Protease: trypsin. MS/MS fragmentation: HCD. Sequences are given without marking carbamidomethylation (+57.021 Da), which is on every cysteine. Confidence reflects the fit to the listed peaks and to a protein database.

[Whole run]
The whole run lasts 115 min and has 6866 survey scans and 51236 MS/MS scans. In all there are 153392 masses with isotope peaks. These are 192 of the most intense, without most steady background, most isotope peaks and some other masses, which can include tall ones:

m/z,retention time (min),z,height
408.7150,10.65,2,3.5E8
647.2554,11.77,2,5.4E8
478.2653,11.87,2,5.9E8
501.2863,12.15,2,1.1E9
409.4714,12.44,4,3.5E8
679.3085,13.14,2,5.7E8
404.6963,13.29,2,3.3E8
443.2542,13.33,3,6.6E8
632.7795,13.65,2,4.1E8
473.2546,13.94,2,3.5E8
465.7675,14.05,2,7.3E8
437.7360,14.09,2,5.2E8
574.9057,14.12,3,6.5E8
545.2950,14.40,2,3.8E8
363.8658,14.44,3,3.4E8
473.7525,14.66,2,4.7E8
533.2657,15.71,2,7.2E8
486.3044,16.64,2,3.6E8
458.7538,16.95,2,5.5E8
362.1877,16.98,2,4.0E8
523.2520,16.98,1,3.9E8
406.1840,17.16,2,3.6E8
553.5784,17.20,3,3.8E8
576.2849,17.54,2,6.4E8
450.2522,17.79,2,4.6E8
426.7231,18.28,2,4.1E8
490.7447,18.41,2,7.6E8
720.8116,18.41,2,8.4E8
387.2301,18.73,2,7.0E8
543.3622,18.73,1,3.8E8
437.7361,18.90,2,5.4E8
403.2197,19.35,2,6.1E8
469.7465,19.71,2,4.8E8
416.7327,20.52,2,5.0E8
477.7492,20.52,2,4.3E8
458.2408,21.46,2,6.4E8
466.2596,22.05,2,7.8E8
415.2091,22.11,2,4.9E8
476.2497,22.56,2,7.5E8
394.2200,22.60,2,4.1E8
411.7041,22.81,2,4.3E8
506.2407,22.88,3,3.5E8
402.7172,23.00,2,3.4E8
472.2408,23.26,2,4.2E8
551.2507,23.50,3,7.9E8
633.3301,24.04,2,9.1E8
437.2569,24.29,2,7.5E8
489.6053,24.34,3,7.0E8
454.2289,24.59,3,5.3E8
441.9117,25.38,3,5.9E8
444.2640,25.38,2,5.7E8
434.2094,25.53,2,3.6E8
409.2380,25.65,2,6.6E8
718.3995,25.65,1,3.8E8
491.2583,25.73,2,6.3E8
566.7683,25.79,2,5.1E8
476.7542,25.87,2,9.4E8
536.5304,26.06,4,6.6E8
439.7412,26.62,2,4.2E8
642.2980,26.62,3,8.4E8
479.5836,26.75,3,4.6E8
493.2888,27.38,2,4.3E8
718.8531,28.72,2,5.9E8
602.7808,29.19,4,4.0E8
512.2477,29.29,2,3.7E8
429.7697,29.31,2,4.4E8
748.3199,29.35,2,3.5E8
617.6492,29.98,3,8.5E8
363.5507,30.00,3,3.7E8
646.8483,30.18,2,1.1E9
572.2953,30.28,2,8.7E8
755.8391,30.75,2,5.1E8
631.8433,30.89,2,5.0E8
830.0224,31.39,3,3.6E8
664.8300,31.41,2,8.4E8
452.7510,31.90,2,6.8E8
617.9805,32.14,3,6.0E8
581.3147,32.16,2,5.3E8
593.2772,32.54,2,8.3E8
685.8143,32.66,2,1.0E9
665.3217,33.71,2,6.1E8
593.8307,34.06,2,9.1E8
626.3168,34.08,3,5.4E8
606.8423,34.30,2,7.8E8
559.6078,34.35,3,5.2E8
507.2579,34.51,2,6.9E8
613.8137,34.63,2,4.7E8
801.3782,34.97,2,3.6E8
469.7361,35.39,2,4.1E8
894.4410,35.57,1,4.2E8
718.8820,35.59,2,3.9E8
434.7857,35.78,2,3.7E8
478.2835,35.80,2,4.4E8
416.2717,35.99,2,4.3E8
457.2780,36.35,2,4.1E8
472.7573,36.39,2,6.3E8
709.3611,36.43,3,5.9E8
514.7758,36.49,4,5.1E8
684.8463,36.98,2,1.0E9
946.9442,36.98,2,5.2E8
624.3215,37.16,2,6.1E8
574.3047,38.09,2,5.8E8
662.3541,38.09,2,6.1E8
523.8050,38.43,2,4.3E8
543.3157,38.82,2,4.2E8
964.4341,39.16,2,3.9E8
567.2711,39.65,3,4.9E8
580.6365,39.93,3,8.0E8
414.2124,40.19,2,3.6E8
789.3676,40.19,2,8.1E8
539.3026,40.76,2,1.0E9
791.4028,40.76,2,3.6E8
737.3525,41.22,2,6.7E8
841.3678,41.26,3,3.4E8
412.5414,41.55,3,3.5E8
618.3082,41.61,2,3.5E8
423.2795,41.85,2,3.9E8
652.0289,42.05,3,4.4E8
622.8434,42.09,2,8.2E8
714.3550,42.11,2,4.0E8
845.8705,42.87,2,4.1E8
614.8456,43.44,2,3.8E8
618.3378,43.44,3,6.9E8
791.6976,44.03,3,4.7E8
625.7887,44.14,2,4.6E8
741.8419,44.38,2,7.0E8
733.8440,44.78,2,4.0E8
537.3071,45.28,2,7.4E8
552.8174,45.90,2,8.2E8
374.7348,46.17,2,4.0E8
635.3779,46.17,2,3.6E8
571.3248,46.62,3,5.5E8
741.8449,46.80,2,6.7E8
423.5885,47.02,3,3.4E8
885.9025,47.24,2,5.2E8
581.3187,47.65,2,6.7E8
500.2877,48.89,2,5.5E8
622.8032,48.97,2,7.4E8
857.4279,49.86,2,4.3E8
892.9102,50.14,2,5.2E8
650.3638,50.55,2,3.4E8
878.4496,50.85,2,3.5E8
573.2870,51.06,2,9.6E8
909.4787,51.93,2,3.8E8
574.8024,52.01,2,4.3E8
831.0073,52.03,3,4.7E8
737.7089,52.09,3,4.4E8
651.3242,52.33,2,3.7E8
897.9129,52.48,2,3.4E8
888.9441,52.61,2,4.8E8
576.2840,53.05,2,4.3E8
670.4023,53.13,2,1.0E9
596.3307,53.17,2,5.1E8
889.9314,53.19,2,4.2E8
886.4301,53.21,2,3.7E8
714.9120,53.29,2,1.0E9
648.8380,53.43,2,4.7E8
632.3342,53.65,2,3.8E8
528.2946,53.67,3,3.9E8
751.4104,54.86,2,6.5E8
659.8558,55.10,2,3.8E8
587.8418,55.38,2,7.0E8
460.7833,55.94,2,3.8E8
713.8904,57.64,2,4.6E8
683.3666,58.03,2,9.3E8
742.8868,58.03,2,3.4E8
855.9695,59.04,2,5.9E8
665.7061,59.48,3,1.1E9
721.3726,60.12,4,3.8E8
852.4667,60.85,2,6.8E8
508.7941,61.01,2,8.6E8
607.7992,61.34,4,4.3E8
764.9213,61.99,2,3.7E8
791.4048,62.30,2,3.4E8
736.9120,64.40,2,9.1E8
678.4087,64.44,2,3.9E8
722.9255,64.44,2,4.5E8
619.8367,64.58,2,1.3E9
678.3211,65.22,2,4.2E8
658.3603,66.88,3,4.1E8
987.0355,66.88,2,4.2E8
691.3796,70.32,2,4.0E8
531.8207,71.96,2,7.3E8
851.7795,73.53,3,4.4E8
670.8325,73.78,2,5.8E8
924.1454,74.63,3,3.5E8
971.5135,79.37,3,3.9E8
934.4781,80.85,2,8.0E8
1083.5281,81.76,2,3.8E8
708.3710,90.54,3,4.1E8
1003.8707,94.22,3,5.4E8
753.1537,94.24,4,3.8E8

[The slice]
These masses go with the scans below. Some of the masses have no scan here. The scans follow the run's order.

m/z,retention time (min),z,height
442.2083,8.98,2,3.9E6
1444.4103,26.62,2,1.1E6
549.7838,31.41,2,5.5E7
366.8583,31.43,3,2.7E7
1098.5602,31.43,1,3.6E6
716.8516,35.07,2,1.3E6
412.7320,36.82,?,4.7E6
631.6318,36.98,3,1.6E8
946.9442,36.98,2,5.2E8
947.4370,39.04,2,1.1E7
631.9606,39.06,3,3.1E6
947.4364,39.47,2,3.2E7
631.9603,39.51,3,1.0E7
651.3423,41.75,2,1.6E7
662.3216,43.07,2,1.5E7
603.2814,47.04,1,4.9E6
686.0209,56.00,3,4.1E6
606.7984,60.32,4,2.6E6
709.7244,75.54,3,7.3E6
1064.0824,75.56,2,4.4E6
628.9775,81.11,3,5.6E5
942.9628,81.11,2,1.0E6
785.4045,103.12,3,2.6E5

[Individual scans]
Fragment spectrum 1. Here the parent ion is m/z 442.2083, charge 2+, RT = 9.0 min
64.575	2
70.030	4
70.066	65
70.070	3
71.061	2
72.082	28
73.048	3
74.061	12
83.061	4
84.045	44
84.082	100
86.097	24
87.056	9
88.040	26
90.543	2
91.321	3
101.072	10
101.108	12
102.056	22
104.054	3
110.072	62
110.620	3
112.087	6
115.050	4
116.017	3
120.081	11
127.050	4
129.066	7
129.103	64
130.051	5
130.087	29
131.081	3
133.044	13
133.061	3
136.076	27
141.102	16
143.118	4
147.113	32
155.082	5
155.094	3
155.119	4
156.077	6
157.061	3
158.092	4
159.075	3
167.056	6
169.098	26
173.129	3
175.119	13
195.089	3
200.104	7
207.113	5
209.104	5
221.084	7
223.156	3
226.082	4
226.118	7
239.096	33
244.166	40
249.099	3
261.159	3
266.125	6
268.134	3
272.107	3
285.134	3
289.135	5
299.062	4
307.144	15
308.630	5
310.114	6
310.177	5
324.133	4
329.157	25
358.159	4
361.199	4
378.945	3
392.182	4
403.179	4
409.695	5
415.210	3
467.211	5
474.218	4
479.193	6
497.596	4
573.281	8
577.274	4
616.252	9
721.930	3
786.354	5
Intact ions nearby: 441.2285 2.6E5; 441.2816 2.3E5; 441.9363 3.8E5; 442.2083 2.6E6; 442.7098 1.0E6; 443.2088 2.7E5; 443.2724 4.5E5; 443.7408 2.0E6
Assignments: 70.066 (immonium P), 72.082 (immonium V), 84.082 (immonium K-NH3), 88.040 (immonium D), 101.108 (immonium K), 110.072 (immonium H), 129.103 (y1-H2O), 130.087 (y1-NH3), 133.044 (immonium C(cam)), 141.102 (a2), 147.113 (y1), 169.098 (b2), 289.135 (y2-H2O), 307.144 (y2), 308.630 (y5²⁺), 310.114 (HGD internal), 479.193 (y4), 577.274 (b6), 616.252 (y5), 786.354 (y7)
Proposed peptide: PAVHGDCK, 0.98

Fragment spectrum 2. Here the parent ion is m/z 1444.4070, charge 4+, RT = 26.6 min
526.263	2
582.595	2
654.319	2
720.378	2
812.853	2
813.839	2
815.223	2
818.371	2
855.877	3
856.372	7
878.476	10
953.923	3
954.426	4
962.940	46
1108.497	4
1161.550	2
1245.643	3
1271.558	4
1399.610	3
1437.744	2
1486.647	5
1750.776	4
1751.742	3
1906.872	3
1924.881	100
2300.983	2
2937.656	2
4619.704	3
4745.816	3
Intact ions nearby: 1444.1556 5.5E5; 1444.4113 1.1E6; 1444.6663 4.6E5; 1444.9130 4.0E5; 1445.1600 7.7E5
Assignments: none made
Proposed peptide: no confident match

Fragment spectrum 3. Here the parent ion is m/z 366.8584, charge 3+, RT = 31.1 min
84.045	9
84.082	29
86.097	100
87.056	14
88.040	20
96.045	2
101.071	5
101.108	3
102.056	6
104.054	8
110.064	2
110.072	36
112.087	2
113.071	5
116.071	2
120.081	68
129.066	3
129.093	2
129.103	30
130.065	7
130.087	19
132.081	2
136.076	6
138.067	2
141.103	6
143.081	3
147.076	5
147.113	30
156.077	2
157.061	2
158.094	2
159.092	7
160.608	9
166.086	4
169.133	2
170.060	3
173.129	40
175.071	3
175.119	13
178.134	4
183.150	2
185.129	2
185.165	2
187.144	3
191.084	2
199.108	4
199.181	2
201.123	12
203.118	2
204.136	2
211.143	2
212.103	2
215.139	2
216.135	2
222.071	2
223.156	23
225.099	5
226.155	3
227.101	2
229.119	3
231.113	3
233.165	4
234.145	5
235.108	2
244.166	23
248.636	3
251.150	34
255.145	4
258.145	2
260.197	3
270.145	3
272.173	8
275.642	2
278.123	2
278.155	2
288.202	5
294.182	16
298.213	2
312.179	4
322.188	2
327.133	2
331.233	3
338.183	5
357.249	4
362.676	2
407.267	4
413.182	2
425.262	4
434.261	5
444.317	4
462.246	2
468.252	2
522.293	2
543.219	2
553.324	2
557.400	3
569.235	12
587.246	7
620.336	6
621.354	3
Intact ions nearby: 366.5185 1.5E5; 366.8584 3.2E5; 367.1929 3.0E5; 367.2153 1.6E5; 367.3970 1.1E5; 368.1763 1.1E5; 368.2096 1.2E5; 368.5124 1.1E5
Assignments: 84.082 (immonium K-NH3), 86.097 (immonium L/I), 87.056 (immonium N), 88.040 (immonium D), 101.108 (immonium K), 110.072 (immonium H), 120.081 (immonium F), 129.103 (y1-H2O), 130.087 (y1-NH3), 147.113 (y1), 183.150 (LP-CO internal), 201.123 (DL-CO internal), 204.136 (y3²⁺), 211.143 (LP internal), 212.103 (PN internal), 223.156 (a2), 229.119 (DL internal), 251.150 (b2), 294.182 (y2), 327.133 (PND internal), 407.267 (y3), 462.246 (b4), 522.293 (y4)
Proposed peptide: HLPNDDLFK, 0.99

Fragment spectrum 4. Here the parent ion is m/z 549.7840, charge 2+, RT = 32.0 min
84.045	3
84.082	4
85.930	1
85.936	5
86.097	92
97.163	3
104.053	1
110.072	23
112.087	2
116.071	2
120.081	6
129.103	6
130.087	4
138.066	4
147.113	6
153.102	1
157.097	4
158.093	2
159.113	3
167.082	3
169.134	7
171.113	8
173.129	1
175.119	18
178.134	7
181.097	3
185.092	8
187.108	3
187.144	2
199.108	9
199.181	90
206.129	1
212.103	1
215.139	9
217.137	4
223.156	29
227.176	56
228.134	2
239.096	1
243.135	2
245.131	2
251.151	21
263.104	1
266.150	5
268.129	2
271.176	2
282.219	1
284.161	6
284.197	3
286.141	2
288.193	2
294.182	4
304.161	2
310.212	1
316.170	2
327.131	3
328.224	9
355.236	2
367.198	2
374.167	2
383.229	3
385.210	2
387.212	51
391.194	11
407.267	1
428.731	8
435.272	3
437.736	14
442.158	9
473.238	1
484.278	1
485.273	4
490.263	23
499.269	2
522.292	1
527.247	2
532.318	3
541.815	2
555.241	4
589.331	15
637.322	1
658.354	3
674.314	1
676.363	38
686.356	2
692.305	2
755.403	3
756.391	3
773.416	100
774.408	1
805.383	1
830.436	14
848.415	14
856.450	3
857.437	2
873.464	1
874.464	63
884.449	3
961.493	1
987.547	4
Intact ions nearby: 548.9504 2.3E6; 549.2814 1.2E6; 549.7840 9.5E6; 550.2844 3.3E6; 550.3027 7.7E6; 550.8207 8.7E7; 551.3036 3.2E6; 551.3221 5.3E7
Same neutral mass as scan 3, at another charge. Recurring here: that scan's b2, y1, y2, y3 and y4.
Assignments: 84.082 (immonium K-NH3), 86.097 (immonium L/I), 110.072 (immonium H), 120.081 (immonium F), 129.103 (y1-H2O), 130.087 (y1-NH3), 147.113 (y1), 223.156 (a2), 251.151 (b2), 294.182 (y2), 327.131 (PND internal), 407.267 (y3), 442.158 (PNDD internal), 522.292 (y4), 555.241 (PNDDL internal), 637.322 (y5), 692.305 (b6), 805.383 (b7), 848.415 (y7), 961.493 (y8)
Proposed peptide: HLPNDDLFK, 0.99

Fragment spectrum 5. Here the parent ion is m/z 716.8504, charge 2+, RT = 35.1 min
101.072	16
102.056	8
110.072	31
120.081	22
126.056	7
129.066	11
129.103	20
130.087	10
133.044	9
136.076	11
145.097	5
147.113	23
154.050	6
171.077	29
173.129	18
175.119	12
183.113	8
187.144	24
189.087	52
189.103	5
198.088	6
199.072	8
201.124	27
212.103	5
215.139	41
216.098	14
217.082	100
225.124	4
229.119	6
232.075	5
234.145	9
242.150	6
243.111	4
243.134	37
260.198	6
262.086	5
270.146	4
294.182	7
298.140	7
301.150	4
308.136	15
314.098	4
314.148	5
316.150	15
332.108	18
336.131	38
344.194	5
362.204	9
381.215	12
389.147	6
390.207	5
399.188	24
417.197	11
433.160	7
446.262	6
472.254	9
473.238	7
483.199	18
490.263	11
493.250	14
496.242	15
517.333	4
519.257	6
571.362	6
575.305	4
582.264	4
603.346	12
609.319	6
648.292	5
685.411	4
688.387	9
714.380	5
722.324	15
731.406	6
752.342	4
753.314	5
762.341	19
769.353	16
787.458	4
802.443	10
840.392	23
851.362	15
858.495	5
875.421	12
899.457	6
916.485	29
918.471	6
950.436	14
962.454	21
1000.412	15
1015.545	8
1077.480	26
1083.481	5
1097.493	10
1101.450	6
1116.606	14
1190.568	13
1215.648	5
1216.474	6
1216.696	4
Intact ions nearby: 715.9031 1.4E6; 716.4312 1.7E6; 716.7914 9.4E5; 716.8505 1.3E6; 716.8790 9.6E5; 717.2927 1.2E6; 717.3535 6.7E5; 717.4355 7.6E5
Assignments: 102.056 (immonium E), 175.119 (y1), 215.139 (a2), 225.124 (b2-H2O), 243.134 (b2), 390.207 (y3), 519.257 (y4), 648.292 (y5), 762.341 (y6), 875.421 (y7), 962.454 (y8), 1077.480 (y9), 1190.568 (y10)
Proposed peptide: LEIDSLNEENTR, 0.99
Looks chimeric with: SEVTVNAQLQQSK (2+), giving 147.113 (y1), 217.082 (b2), 234.145 (y2), 316.150 (b3), 362.204 (y3), 417.197 (b4), 490.263 (y4), 603.346 (y5), 731.406 (y6), 802.443 (y7), 916.485 (y8), 1116.606 (y10)

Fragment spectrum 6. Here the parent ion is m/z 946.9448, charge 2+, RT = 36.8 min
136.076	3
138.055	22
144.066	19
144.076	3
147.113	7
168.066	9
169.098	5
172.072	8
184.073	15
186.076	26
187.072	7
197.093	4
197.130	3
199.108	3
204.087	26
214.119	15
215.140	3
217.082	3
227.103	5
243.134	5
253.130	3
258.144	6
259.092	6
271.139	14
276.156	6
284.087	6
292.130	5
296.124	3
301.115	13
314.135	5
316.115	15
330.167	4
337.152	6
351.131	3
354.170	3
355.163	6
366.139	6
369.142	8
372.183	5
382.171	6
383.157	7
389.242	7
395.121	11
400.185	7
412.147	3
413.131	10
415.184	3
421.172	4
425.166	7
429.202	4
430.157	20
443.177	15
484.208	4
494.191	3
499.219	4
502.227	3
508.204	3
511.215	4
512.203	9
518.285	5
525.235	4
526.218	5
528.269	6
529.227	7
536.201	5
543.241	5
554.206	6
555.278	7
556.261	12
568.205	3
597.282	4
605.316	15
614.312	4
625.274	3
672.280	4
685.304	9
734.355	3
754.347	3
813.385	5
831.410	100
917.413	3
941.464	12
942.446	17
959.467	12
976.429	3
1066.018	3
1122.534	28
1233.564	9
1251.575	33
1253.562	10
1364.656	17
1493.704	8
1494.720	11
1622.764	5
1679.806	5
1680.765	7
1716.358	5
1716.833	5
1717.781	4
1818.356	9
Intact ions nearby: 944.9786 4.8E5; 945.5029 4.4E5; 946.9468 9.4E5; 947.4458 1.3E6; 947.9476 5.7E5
Assignments: 136.076 (immonium Y), 144.076 (NG-CO internal), 147.113 (y1), 172.072 (NG internal), 187.072 (GE internal), 197.093 (b2-NH3), 199.108 (PE-CO internal), 214.119 (b2), 215.140 (EI-CO internal), 217.082 (ES internal), 227.103 (PE internal), 243.134 (EI internal), 253.130 (b3-H2O), 258.144 (y2-H2O), 259.092 (EE internal), 271.139 (b3), 276.156 (y2), 292.130 (YQ internal), 296.124 (PES-H2O internal), 301.115 (NGE internal), 314.135 (PES internal), 316.115 (GEE internal), 330.167 (SEI internal), 337.152 (QPE-H2O internal), 355.163 (QPE internal), 382.171 (b4-H2O), 383.157 (b4-NH3), 389.242 (y3), 400.185 (b4), 421.172 (EYQ internal), 429.202 (GEEI internal), 430.157 (NGEE internal), 443.177 (PESE internal), 511.215 (b5-H2O), 512.203 (b5-NH3), 518.285 (y4), 529.227 (b5), 556.261 (PESEI internal), 605.316 (y5), 685.304 (PESEIE internal), 734.355 (y6), 831.410 (y7), 941.464 (y8-H2O), 942.446 (y8-NH3), 959.467 (y8), 1122.534 (y9), 1233.564 (y10-H2O), 1251.575 (y10), 1364.656 (y11), 1493.704 (y12), 1494.720 (y12 isotope), 1622.764 (y13)
Proposed peptide: VNGEEIEYQPESEIEK, 0.99

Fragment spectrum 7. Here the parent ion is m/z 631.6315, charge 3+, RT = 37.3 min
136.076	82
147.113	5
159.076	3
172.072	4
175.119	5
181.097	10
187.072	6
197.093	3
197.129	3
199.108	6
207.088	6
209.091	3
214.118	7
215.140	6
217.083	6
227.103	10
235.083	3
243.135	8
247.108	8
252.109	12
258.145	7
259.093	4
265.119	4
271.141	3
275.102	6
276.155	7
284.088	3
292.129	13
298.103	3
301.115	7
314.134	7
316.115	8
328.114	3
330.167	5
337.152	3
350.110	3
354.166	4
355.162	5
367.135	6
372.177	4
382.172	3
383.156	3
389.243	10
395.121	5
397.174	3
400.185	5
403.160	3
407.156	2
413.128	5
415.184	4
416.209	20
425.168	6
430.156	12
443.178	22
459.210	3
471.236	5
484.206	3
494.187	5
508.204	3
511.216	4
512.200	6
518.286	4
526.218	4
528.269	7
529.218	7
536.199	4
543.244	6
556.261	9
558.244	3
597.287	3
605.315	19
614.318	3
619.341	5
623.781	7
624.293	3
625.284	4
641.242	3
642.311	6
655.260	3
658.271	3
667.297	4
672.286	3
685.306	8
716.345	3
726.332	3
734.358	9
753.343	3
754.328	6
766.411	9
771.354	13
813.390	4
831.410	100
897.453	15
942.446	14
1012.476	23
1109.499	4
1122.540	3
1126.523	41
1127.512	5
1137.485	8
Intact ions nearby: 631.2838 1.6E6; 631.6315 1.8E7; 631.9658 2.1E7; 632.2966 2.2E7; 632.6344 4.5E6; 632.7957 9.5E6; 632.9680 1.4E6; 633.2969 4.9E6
Same neutral mass as scan 6, at another charge and at about the same time. The peaks in common include scan 6's y1, y2, y3, y4, y5, y6, y7 and y9.
Assignments: 136.076 (immonium Y), 147.113 (y1), 159.076 (GE-CO internal), 172.072 (NG internal), 187.072 (GE internal), 197.093 (b2-NH3), 199.108 (PE-CO internal), 209.091 (PE-H2O internal), 214.118 (b2), 215.140 (EI-CO internal), 217.083 (ES internal), 227.103 (PE internal), 243.135 (EI internal), 258.145 (y2-H2O), 259.093 (EE internal), 271.141 (b3), 276.155 (y2), 292.129 (YQ internal), 298.103 (GEE-H2O internal), 301.115 (NGE internal), 314.134 (PES internal), 316.115 (GEE internal), 330.167 (SEI internal), 337.152 (QPE-H2O internal), 354.166 (EEI-H2O internal), 355.162 (QPE internal), 372.177 (EEI internal), 382.172 (b4-H2O), 383.156 (b4-NH3), 389.243 (y3), 400.185 (b4), 416.209 (y7²⁺), 430.156 (NGEE internal), 443.178 (PESE internal), 459.210 (ESEI internal), 471.236 (y8-H2O²⁺), 511.216 (b5-H2O), 512.200 (b5-NH3), 518.286 (y4), 556.261 (PESEI internal), 605.315 (y5), 614.318 (a6), 625.284 (b6-NH3), 642.311 (b6), 685.306 (PESEIE internal), 716.345 (y6-H2O), 734.358 (y6), 753.343 (b7-H2O), 754.328 (b7-NH3), 771.354 (b7), 831.410 (y7), 942.446 (y8-NH3), 1122.540 (y9)
Proposed peptide: VNGEEIEYQPESEIEK, 0.99

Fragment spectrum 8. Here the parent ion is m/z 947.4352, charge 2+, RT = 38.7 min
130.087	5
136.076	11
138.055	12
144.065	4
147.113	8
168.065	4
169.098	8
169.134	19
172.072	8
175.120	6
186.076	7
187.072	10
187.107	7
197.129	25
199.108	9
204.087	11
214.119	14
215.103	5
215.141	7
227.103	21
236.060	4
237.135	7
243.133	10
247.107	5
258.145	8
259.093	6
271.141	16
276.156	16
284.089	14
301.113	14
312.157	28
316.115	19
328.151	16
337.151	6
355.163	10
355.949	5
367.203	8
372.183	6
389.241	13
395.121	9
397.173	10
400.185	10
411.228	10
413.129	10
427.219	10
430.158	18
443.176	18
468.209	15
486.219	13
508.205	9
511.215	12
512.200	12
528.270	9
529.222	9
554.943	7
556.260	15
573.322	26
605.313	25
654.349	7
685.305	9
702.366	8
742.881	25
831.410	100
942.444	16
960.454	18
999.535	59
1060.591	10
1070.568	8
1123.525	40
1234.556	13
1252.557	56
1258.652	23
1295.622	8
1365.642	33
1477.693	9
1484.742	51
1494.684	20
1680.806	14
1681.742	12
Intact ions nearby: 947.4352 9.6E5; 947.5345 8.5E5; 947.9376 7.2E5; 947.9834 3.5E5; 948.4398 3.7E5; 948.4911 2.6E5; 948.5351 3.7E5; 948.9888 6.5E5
Relative to scan 6, this peptide measures about 0.98 Da heavier. Recurring here: that scan's b3, b4, b5, y1, y2, y3, y5 and y7. Shifted by that mass: that scan's y8 to 960.454, y9 to 1123.525, y10 to 1252.557, y11 to 1365.642, y12 to 1494.684.
Assignments: 130.087 (y1-NH3), 136.076 (immonium Y), 147.113 (y1), 214.119 (b2), 258.145 (y2-H2O), 271.141 (b3), 276.156 (y2), 301.113 (NGE internal), 316.115 (GEE internal), 389.241 (y3), 400.185 (b4), 430.158 (NGEE internal), 443.176 (Q[Deamidated]PES internal), 511.215 (b5-H2O), 512.200 (b5-NH3), 529.222 (b5), 556.260 (PESEI internal), 605.313 (y5), 685.305 (PESEIE internal), 831.410 (y7), 942.444 (y8-H2O), 960.454 (y8), 1123.525 (y9), 1234.556 (y10-H2O), 1252.557 (y10), 1365.642 (y11), 1494.684 (y12)
Proposed peptide: VNGEEIEYQ[Deamidated]PESEIEK, 0.99

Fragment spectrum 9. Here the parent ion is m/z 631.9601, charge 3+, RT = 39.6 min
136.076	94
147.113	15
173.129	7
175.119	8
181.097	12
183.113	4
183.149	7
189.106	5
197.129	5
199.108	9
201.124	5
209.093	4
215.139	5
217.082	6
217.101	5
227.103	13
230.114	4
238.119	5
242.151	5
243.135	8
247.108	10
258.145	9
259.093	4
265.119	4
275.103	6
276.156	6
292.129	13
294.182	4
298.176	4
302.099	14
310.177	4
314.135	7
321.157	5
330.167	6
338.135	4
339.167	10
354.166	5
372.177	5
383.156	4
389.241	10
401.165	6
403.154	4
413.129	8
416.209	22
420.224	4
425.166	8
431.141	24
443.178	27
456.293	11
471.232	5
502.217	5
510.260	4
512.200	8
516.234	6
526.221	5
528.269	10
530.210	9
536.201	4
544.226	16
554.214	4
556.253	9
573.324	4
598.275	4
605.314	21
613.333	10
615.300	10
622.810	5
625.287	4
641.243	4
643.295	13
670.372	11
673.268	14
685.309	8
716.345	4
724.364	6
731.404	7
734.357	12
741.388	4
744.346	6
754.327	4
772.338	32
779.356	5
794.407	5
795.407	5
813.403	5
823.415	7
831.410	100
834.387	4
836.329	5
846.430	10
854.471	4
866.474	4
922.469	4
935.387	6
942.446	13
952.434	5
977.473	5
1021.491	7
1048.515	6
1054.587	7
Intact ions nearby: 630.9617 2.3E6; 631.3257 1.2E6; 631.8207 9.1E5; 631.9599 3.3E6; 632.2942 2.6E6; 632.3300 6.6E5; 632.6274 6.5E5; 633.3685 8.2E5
The same neutral mass as scan 8, in a different charge state. A modification may sit on another residue here, which would move the fragments between the two sites. Recurring here: scan 8's y1, y2, y3, y5 and y7.
Assignments: 136.076 (immonium Y), 147.113 (y1), 199.108 (PE-CO internal), 209.093 (PE-H2O internal), 215.139 (EI-CO internal), 217.082 (ES internal), 227.103 (PE internal), 243.135 (EI internal), 258.145 (y2-H2O), 259.093 (EE internal), 276.156 (y2), 292.129 (YQ internal), 302.099 (N[Deamidated]GE internal), 314.135 (PES internal), 330.167 (SEI internal), 354.166 (EEI-H2O internal), 372.177 (EEI internal), 383.156 (b4-H2O), 389.241 (y3), 401.165 (b4), 416.209 (y7²⁺), 431.141 (N[Deamidated]GEE internal), 443.178 (PESE internal), 471.232 (y8-H2O²⁺), 502.217 (a5), 512.200 (b5-H2O), 530.210 (b5), 605.314 (y5), 615.300 (a6), 625.287 (b6-H2O), 643.295 (b6), 685.309 (PESEIE internal), 716.345 (y6-H2O), 734.357 (y6), 744.346 (a7), 754.327 (b7-H2O), 772.338 (b7), 813.403 (y7-H2O), 831.410 (y7), 942.446 (y8-NH3)
Proposed peptide: VN[Deamidated]GEEIEYQPESEIEK, 0.95

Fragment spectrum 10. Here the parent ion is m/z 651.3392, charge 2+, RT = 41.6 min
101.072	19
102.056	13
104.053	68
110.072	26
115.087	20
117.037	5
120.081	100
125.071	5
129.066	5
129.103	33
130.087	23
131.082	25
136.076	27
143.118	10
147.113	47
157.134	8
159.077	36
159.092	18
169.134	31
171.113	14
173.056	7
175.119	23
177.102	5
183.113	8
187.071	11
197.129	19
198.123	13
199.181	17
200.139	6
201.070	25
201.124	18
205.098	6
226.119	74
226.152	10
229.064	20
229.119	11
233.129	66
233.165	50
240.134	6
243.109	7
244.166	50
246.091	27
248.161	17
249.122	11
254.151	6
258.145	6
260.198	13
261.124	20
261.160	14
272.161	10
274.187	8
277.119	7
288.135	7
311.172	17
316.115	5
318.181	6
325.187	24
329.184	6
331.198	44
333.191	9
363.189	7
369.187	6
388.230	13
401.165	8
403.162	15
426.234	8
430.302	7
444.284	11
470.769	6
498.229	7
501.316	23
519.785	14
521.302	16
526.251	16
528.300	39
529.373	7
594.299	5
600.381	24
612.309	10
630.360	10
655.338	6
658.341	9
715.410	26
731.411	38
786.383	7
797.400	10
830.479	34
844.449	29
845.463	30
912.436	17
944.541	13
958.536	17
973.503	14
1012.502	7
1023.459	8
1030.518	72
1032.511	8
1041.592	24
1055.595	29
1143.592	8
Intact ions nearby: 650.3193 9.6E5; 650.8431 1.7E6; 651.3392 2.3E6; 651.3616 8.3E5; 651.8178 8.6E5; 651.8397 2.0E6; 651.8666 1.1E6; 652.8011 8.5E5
Assignments: 102.056 (immonium E), 131.082 (a2), 159.077 (b2), 175.119 (y1), 244.166 (a3), 254.151 (b3-H2O), 272.161 (b3), 274.187 (y2), 311.172 (b4-H2O), 316.115 (GEE internal), 329.184 (b4), 388.230 (y3), 501.316 (y4), 600.381 (y5), 715.410 (y6), 844.449 (y7), 973.503 (y8), 1012.502 (y9-H2O), 1030.518 (y9), 1143.592 (y10)
Proposed peptide: SALGEEDVLNVR, 0.99
Looks chimeric with: LFEDGTIYDTK (2+), giving 147.113 (y1), 248.161 (y2), 261.160 (b2), 363.189 (y3), 526.251 (y4), 797.400 (y7), 912.436 (y8)

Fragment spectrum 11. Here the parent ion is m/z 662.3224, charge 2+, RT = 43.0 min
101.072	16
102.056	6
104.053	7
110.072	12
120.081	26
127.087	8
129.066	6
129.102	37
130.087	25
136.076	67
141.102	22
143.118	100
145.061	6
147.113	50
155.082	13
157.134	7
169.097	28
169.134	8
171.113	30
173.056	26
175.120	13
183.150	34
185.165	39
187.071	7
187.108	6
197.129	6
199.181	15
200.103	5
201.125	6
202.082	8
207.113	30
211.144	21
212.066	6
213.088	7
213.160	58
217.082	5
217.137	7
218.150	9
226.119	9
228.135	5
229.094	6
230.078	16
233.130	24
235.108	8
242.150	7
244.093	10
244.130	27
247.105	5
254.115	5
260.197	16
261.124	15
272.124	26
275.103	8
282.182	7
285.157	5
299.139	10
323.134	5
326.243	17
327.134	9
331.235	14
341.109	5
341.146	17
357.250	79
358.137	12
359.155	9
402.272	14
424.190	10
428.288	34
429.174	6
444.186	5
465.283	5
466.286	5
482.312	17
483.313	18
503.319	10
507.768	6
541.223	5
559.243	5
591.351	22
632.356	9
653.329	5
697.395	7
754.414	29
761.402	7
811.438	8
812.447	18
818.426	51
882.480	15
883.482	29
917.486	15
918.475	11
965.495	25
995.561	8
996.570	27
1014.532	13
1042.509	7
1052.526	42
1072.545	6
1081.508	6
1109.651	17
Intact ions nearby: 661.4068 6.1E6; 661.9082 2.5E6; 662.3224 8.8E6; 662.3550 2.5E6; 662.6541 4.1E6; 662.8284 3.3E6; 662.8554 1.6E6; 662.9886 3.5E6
Assignments: 102.056 (immonium E), 120.081 (immonium F), 129.102 (y1-H2O), 130.087 (y1-NH3), 145.061 (a2), 147.113 (y1), 173.056 (b2), 244.130 (a3), 254.115 (b3-H2O), 260.197 (y2), 272.124 (b3), 331.235 (y3), 341.146 (b4-H2O), 359.155 (b4), 402.272 (y4), 503.319 (y5), 632.356 (y6), 761.402 (y7), 818.426 (y8), 965.495 (y9), 1052.526 (y10)
Proposed peptide: DGVSFGEETAALK, 0.90
Looks chimeric with: LVIIANNTPPLR (2+), giving 175.120 (y1), 213.160 (b2), 326.243 (b3), 482.312 (y4), 697.395 (y6), 811.438 (y7), 882.480 (y8), 995.561 (y9)

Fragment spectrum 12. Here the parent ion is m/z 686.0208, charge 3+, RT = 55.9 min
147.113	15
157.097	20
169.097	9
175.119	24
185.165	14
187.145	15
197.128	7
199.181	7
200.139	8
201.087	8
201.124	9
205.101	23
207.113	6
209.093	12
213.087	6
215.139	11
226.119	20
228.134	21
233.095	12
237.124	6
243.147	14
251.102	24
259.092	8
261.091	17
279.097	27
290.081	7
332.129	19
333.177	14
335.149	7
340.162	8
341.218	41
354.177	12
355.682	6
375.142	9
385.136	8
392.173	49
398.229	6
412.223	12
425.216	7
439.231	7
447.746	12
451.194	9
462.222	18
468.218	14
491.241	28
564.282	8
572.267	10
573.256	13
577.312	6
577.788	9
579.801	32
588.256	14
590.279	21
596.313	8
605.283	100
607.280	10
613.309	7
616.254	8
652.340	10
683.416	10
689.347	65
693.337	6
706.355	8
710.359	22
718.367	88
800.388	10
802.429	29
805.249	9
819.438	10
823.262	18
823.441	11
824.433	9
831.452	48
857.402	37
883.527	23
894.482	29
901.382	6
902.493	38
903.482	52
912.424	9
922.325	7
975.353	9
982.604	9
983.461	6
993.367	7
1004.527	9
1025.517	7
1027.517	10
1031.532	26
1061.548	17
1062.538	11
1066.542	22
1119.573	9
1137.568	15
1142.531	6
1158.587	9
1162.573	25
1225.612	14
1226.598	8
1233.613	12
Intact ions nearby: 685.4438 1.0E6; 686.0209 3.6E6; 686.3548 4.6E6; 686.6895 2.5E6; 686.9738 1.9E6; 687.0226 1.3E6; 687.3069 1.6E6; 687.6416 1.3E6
Assignments: 175.119 (y1), 226.119 (b2-NH3), 243.147 (b2), 332.129 (AME internal), 335.149 (y2), 341.218 (LLN internal), 354.177 (PAGQ internal), 355.682 (b7²⁺), 375.142 (y3-NH3), 392.173 (y3), 412.223 (b8²⁺), 439.231 (b9-NH3²⁺), 447.746 (b9²⁺), 468.218 (PAGQN internal), 491.241 (y4), 577.788 (b11²⁺), 588.256 (y5-NH3), 596.313 (b6), 605.283 (y5), 613.309 (b12²⁺), 693.337 (b7-NH3), 710.359 (b7), 718.367 (y6), 823.441 (b8), 824.433 (b16-NH3²⁺), 831.452 (y7), 894.482 (b9), 902.493 (y8), 1025.517 (b10), 1031.532 (y9), 1162.573 (y10), 1225.612 (b12), 1233.613 (y11)
Proposed peptide: NKPAGQNLAMEALLNVGCR, 0.99
Looks chimeric with: TMEGDCEVAYTIVQEGEK (3+), giving 147.113 (y1), 233.095 (b2), 333.177 (y3), 462.222 (y4), 590.279 (y5), 689.347 (y6), 802.429 (y7), 823.262 (b7), 903.482 (y8), 922.325 (b8), 993.367 (b9), 1066.542 (y9)

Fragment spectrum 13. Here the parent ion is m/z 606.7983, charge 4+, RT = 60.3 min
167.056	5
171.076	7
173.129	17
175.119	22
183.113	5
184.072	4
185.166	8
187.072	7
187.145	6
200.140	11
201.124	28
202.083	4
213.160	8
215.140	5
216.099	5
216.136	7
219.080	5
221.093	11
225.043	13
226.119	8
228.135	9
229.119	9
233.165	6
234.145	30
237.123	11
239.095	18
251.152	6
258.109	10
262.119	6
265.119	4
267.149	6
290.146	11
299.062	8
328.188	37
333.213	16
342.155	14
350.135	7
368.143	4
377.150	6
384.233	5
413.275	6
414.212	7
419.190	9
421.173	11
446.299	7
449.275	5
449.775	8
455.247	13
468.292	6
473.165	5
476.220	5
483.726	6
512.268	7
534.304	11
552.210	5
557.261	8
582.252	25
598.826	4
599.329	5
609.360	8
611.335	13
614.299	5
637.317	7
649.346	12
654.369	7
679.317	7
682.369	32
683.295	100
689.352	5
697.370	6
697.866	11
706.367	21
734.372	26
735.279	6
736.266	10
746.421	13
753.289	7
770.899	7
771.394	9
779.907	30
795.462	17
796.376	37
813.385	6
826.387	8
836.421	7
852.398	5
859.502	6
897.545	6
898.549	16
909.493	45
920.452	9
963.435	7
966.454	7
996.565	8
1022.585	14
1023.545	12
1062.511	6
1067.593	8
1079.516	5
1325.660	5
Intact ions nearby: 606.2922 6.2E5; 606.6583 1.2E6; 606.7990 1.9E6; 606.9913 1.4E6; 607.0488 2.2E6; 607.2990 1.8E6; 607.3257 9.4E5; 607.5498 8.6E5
Assignments: 215.140 (y4-NH3²⁺), 216.136 (y2-H2O), 221.093 (b2), 234.145 (y2), 258.109 (GEA internal), 333.213 (y3), 350.135 (b3), 414.212 (LHY internal), 421.173 (b4), 446.299 (y4), 534.304 (y9²⁺), 552.210 (b5), 598.826 (y10²⁺), 599.329 (y10²⁺ isotope), 609.360 (y5), 649.346 (y11²⁺), 697.370 (y12-H2O²⁺), 697.866 (y12-NH3²⁺), 706.367 (y12²⁺), 735.279 (b7-H2O), 736.266 (b7-NH3), 746.421 (y6), 753.289 (b7), 770.899 (y13-H2O²⁺), 771.394 (y13-NH3²⁺), 779.907 (y13²⁺), 859.502 (y7), 996.565 (y8), 1067.593 (y9)
Proposed peptide: YGEAMNSLFNTEAHLHYIVSK, 0.99
Looks chimeric with: FGHLGVAINLITYEDR (3+), giving 175.119 (y1), 290.146 (y2), 342.155 (b3), 419.190 (y3), 582.252 (y4), 611.335 (b6), 682.369 (b7), 909.493 (b9), 1022.585 (b10)

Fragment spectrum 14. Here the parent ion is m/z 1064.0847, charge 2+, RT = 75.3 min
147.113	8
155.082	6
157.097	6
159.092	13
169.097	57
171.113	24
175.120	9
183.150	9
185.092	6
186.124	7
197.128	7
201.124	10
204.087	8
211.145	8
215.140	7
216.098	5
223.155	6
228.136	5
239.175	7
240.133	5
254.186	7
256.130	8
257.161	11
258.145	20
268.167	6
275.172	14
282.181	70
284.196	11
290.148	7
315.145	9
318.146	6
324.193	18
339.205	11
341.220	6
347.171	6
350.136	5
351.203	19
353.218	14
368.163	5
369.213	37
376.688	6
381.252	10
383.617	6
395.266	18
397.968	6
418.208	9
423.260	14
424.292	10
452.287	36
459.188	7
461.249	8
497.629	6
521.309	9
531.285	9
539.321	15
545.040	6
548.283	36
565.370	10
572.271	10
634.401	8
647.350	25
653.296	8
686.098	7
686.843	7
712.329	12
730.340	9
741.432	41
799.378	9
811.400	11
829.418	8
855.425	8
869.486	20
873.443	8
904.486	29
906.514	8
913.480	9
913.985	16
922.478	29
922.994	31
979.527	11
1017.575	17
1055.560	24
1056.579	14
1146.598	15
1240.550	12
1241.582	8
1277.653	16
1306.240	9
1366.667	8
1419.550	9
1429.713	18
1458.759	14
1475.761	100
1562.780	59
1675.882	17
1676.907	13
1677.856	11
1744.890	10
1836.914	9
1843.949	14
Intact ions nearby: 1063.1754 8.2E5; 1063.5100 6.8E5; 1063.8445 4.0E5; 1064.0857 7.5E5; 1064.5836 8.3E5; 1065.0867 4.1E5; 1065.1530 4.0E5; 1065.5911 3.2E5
Assignments: 147.113 (y1), 159.092 (immonium W), 171.113 (b2), 257.161 (y2-H2O), 258.145 (y2-NH3), 275.172 (y2), 282.181 (ALP internal), 284.196 (b3), 353.218 (ALPA internal), 369.213 (PALS internal), 381.252 (b4), 395.266 (LPAL internal), 424.292 (a5), 452.287 (b5), 459.188 (PTME internal), 461.249 (y3), 548.283 (y4), 565.370 (b6), 572.271 (PTMEL internal), 634.401 (b7-H2O), 647.350 (y5), 904.486 (y8), 913.480 (y17-H2O²⁺), 913.985 (y17-NH3²⁺), 922.478 (y17²⁺), 1017.575 (y9), 1055.560 (prec-NH3²⁺), 1146.598 (y10), 1277.653 (y11), 1475.761 (y13), 1562.780 (y14), 1675.882 (y15), 1843.949 (y17)
Proposed peptide: VALPALSPTMELGTVVSWQK, 0.99

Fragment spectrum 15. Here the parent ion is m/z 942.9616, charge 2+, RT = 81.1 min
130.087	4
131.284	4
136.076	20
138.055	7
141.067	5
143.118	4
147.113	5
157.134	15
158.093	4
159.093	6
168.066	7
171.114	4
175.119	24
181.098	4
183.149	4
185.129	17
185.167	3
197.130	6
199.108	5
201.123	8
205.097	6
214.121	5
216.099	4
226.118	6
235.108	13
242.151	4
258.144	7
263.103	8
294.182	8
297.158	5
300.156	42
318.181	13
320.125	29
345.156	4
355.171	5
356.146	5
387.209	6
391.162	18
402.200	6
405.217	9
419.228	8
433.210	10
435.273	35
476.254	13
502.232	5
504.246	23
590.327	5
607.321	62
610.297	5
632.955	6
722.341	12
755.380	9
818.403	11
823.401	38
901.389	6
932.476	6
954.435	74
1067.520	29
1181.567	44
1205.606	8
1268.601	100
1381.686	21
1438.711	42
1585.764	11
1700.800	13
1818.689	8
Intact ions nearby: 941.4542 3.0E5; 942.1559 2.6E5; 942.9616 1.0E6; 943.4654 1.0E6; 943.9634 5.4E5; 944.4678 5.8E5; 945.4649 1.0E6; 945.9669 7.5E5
Assignments: 143.118 (GL-CO internal), 157.134 (a2), 158.093 (y1-NH3), 171.114 (GL internal), 175.119 (y1), 185.129 (b2), 201.123 (LS internal), 205.097 (FG internal), 235.108 (DF-CO internal), 258.144 (GLS internal), 263.103 (DF internal), 300.156 (b3), 318.181 (FGL internal), 320.125 (DFG internal), 391.162 (ADFG internal), 405.217 (FGLS internal), 433.210 (DFGL internal), 435.273 (y3), 476.254 (a5), 504.246 (b5), 607.321 (y5), 722.341 (y6), 818.403 (b8), 823.401 (y7), 954.435 (y8), 1067.520 (y9), 1181.567 (y10), 1268.601 (y11), 1381.686 (y12), 1438.711 (y13), 1585.764 (y14), 1700.800 (y15)
Proposed peptide: IADFGLSNIMTDGDFLR, 0.99

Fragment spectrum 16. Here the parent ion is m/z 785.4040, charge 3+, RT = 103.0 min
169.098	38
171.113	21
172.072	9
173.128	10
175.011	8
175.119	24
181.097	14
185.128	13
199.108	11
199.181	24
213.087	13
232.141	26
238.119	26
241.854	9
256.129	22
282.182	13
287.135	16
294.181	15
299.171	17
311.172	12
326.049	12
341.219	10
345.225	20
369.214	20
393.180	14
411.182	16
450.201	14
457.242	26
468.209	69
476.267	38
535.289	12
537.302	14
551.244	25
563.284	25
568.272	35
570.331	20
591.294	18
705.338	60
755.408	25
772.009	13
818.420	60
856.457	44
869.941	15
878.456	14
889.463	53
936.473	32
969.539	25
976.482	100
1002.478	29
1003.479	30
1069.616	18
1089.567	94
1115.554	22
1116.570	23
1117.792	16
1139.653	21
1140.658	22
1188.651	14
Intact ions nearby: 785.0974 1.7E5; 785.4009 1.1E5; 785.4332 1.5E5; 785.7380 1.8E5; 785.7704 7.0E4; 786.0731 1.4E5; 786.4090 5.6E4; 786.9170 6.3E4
Assignments: 169.098 (PA internal), 171.113 (GL internal), 172.072 (NG internal), 175.119 (y1), 181.097 (TP-H2O internal), 185.128 (AL internal), 199.108 (TP internal), 213.087 (b2-H2O), 232.141 (y2), 238.119 (PTG-H2O internal), 256.129 (PTG internal), 282.182 (LPA internal), 299.171 (ALN internal), 345.225 (y3), 369.214 (PTGL internal), 468.209 (b5-H2O), 476.267 (y4), 537.302 (PTGLPA internal), 568.272 (PALNGD internal), 591.294 (y5), 705.338 (y6), 818.420 (y7), 869.941 (y17-NH3²⁺), 878.456 (y17²⁺), 889.463 (y8), 976.482 (y9), 1089.567 (y10), 1188.651 (y11)
Proposed peptide: [Acetyl]-STPTGLPALNGDVLSAINDMIGR, 0.99
Looks chimeric with: IIGSDSINSDLVAVLTNALYFK (3+), giving 294.181 (y2), 457.242 (y3), 570.331 (y4), 755.408 (y6), 856.457 (y7), 969.539 (y8), 1002.478 (b10), 1115.554 (b11), 1139.653 (y10)

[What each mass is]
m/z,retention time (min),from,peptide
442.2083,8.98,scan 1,PAVHGDCK
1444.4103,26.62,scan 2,unassigned
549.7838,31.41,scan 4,HLPNDDLFK
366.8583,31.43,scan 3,HLPNDDLFK
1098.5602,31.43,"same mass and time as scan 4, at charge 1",HLPNDDLFK
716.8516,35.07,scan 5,LEIDSLNEENTR
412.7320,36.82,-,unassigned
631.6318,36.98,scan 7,VNGEEIEYQPESEIEK
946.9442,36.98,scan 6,VNGEEIEYQPESEIEK
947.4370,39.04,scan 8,VNGEEIEYQ[Deamidated]PESEIEK
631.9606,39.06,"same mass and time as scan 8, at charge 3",VNGEEIEYQ[Deamidated]PESEIEK
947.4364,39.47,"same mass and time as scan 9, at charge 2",VN[Deamidated]GEEIEYQPESEIEK
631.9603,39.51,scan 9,VN[Deamidated]GEEIEYQPESEIEK
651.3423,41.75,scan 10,SALGEEDVLNVR
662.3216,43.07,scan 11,DGVSFGEETAALK
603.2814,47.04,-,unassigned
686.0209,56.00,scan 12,NKPAGQNLAMEALLNVGCR
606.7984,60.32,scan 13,YGEAMNSLFNTEAHLHYIVSK
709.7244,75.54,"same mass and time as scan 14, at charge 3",VALPALSPTMELGTVVSWQK
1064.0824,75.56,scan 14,VALPALSPTMELGTVVSWQK
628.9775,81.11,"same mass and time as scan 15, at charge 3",IADFGLSNIMTDGDFLR
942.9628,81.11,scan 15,IADFGLSNIMTDGDFLR
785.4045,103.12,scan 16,[Acetyl]-STPTGLPALNGDVLSAINDMIGR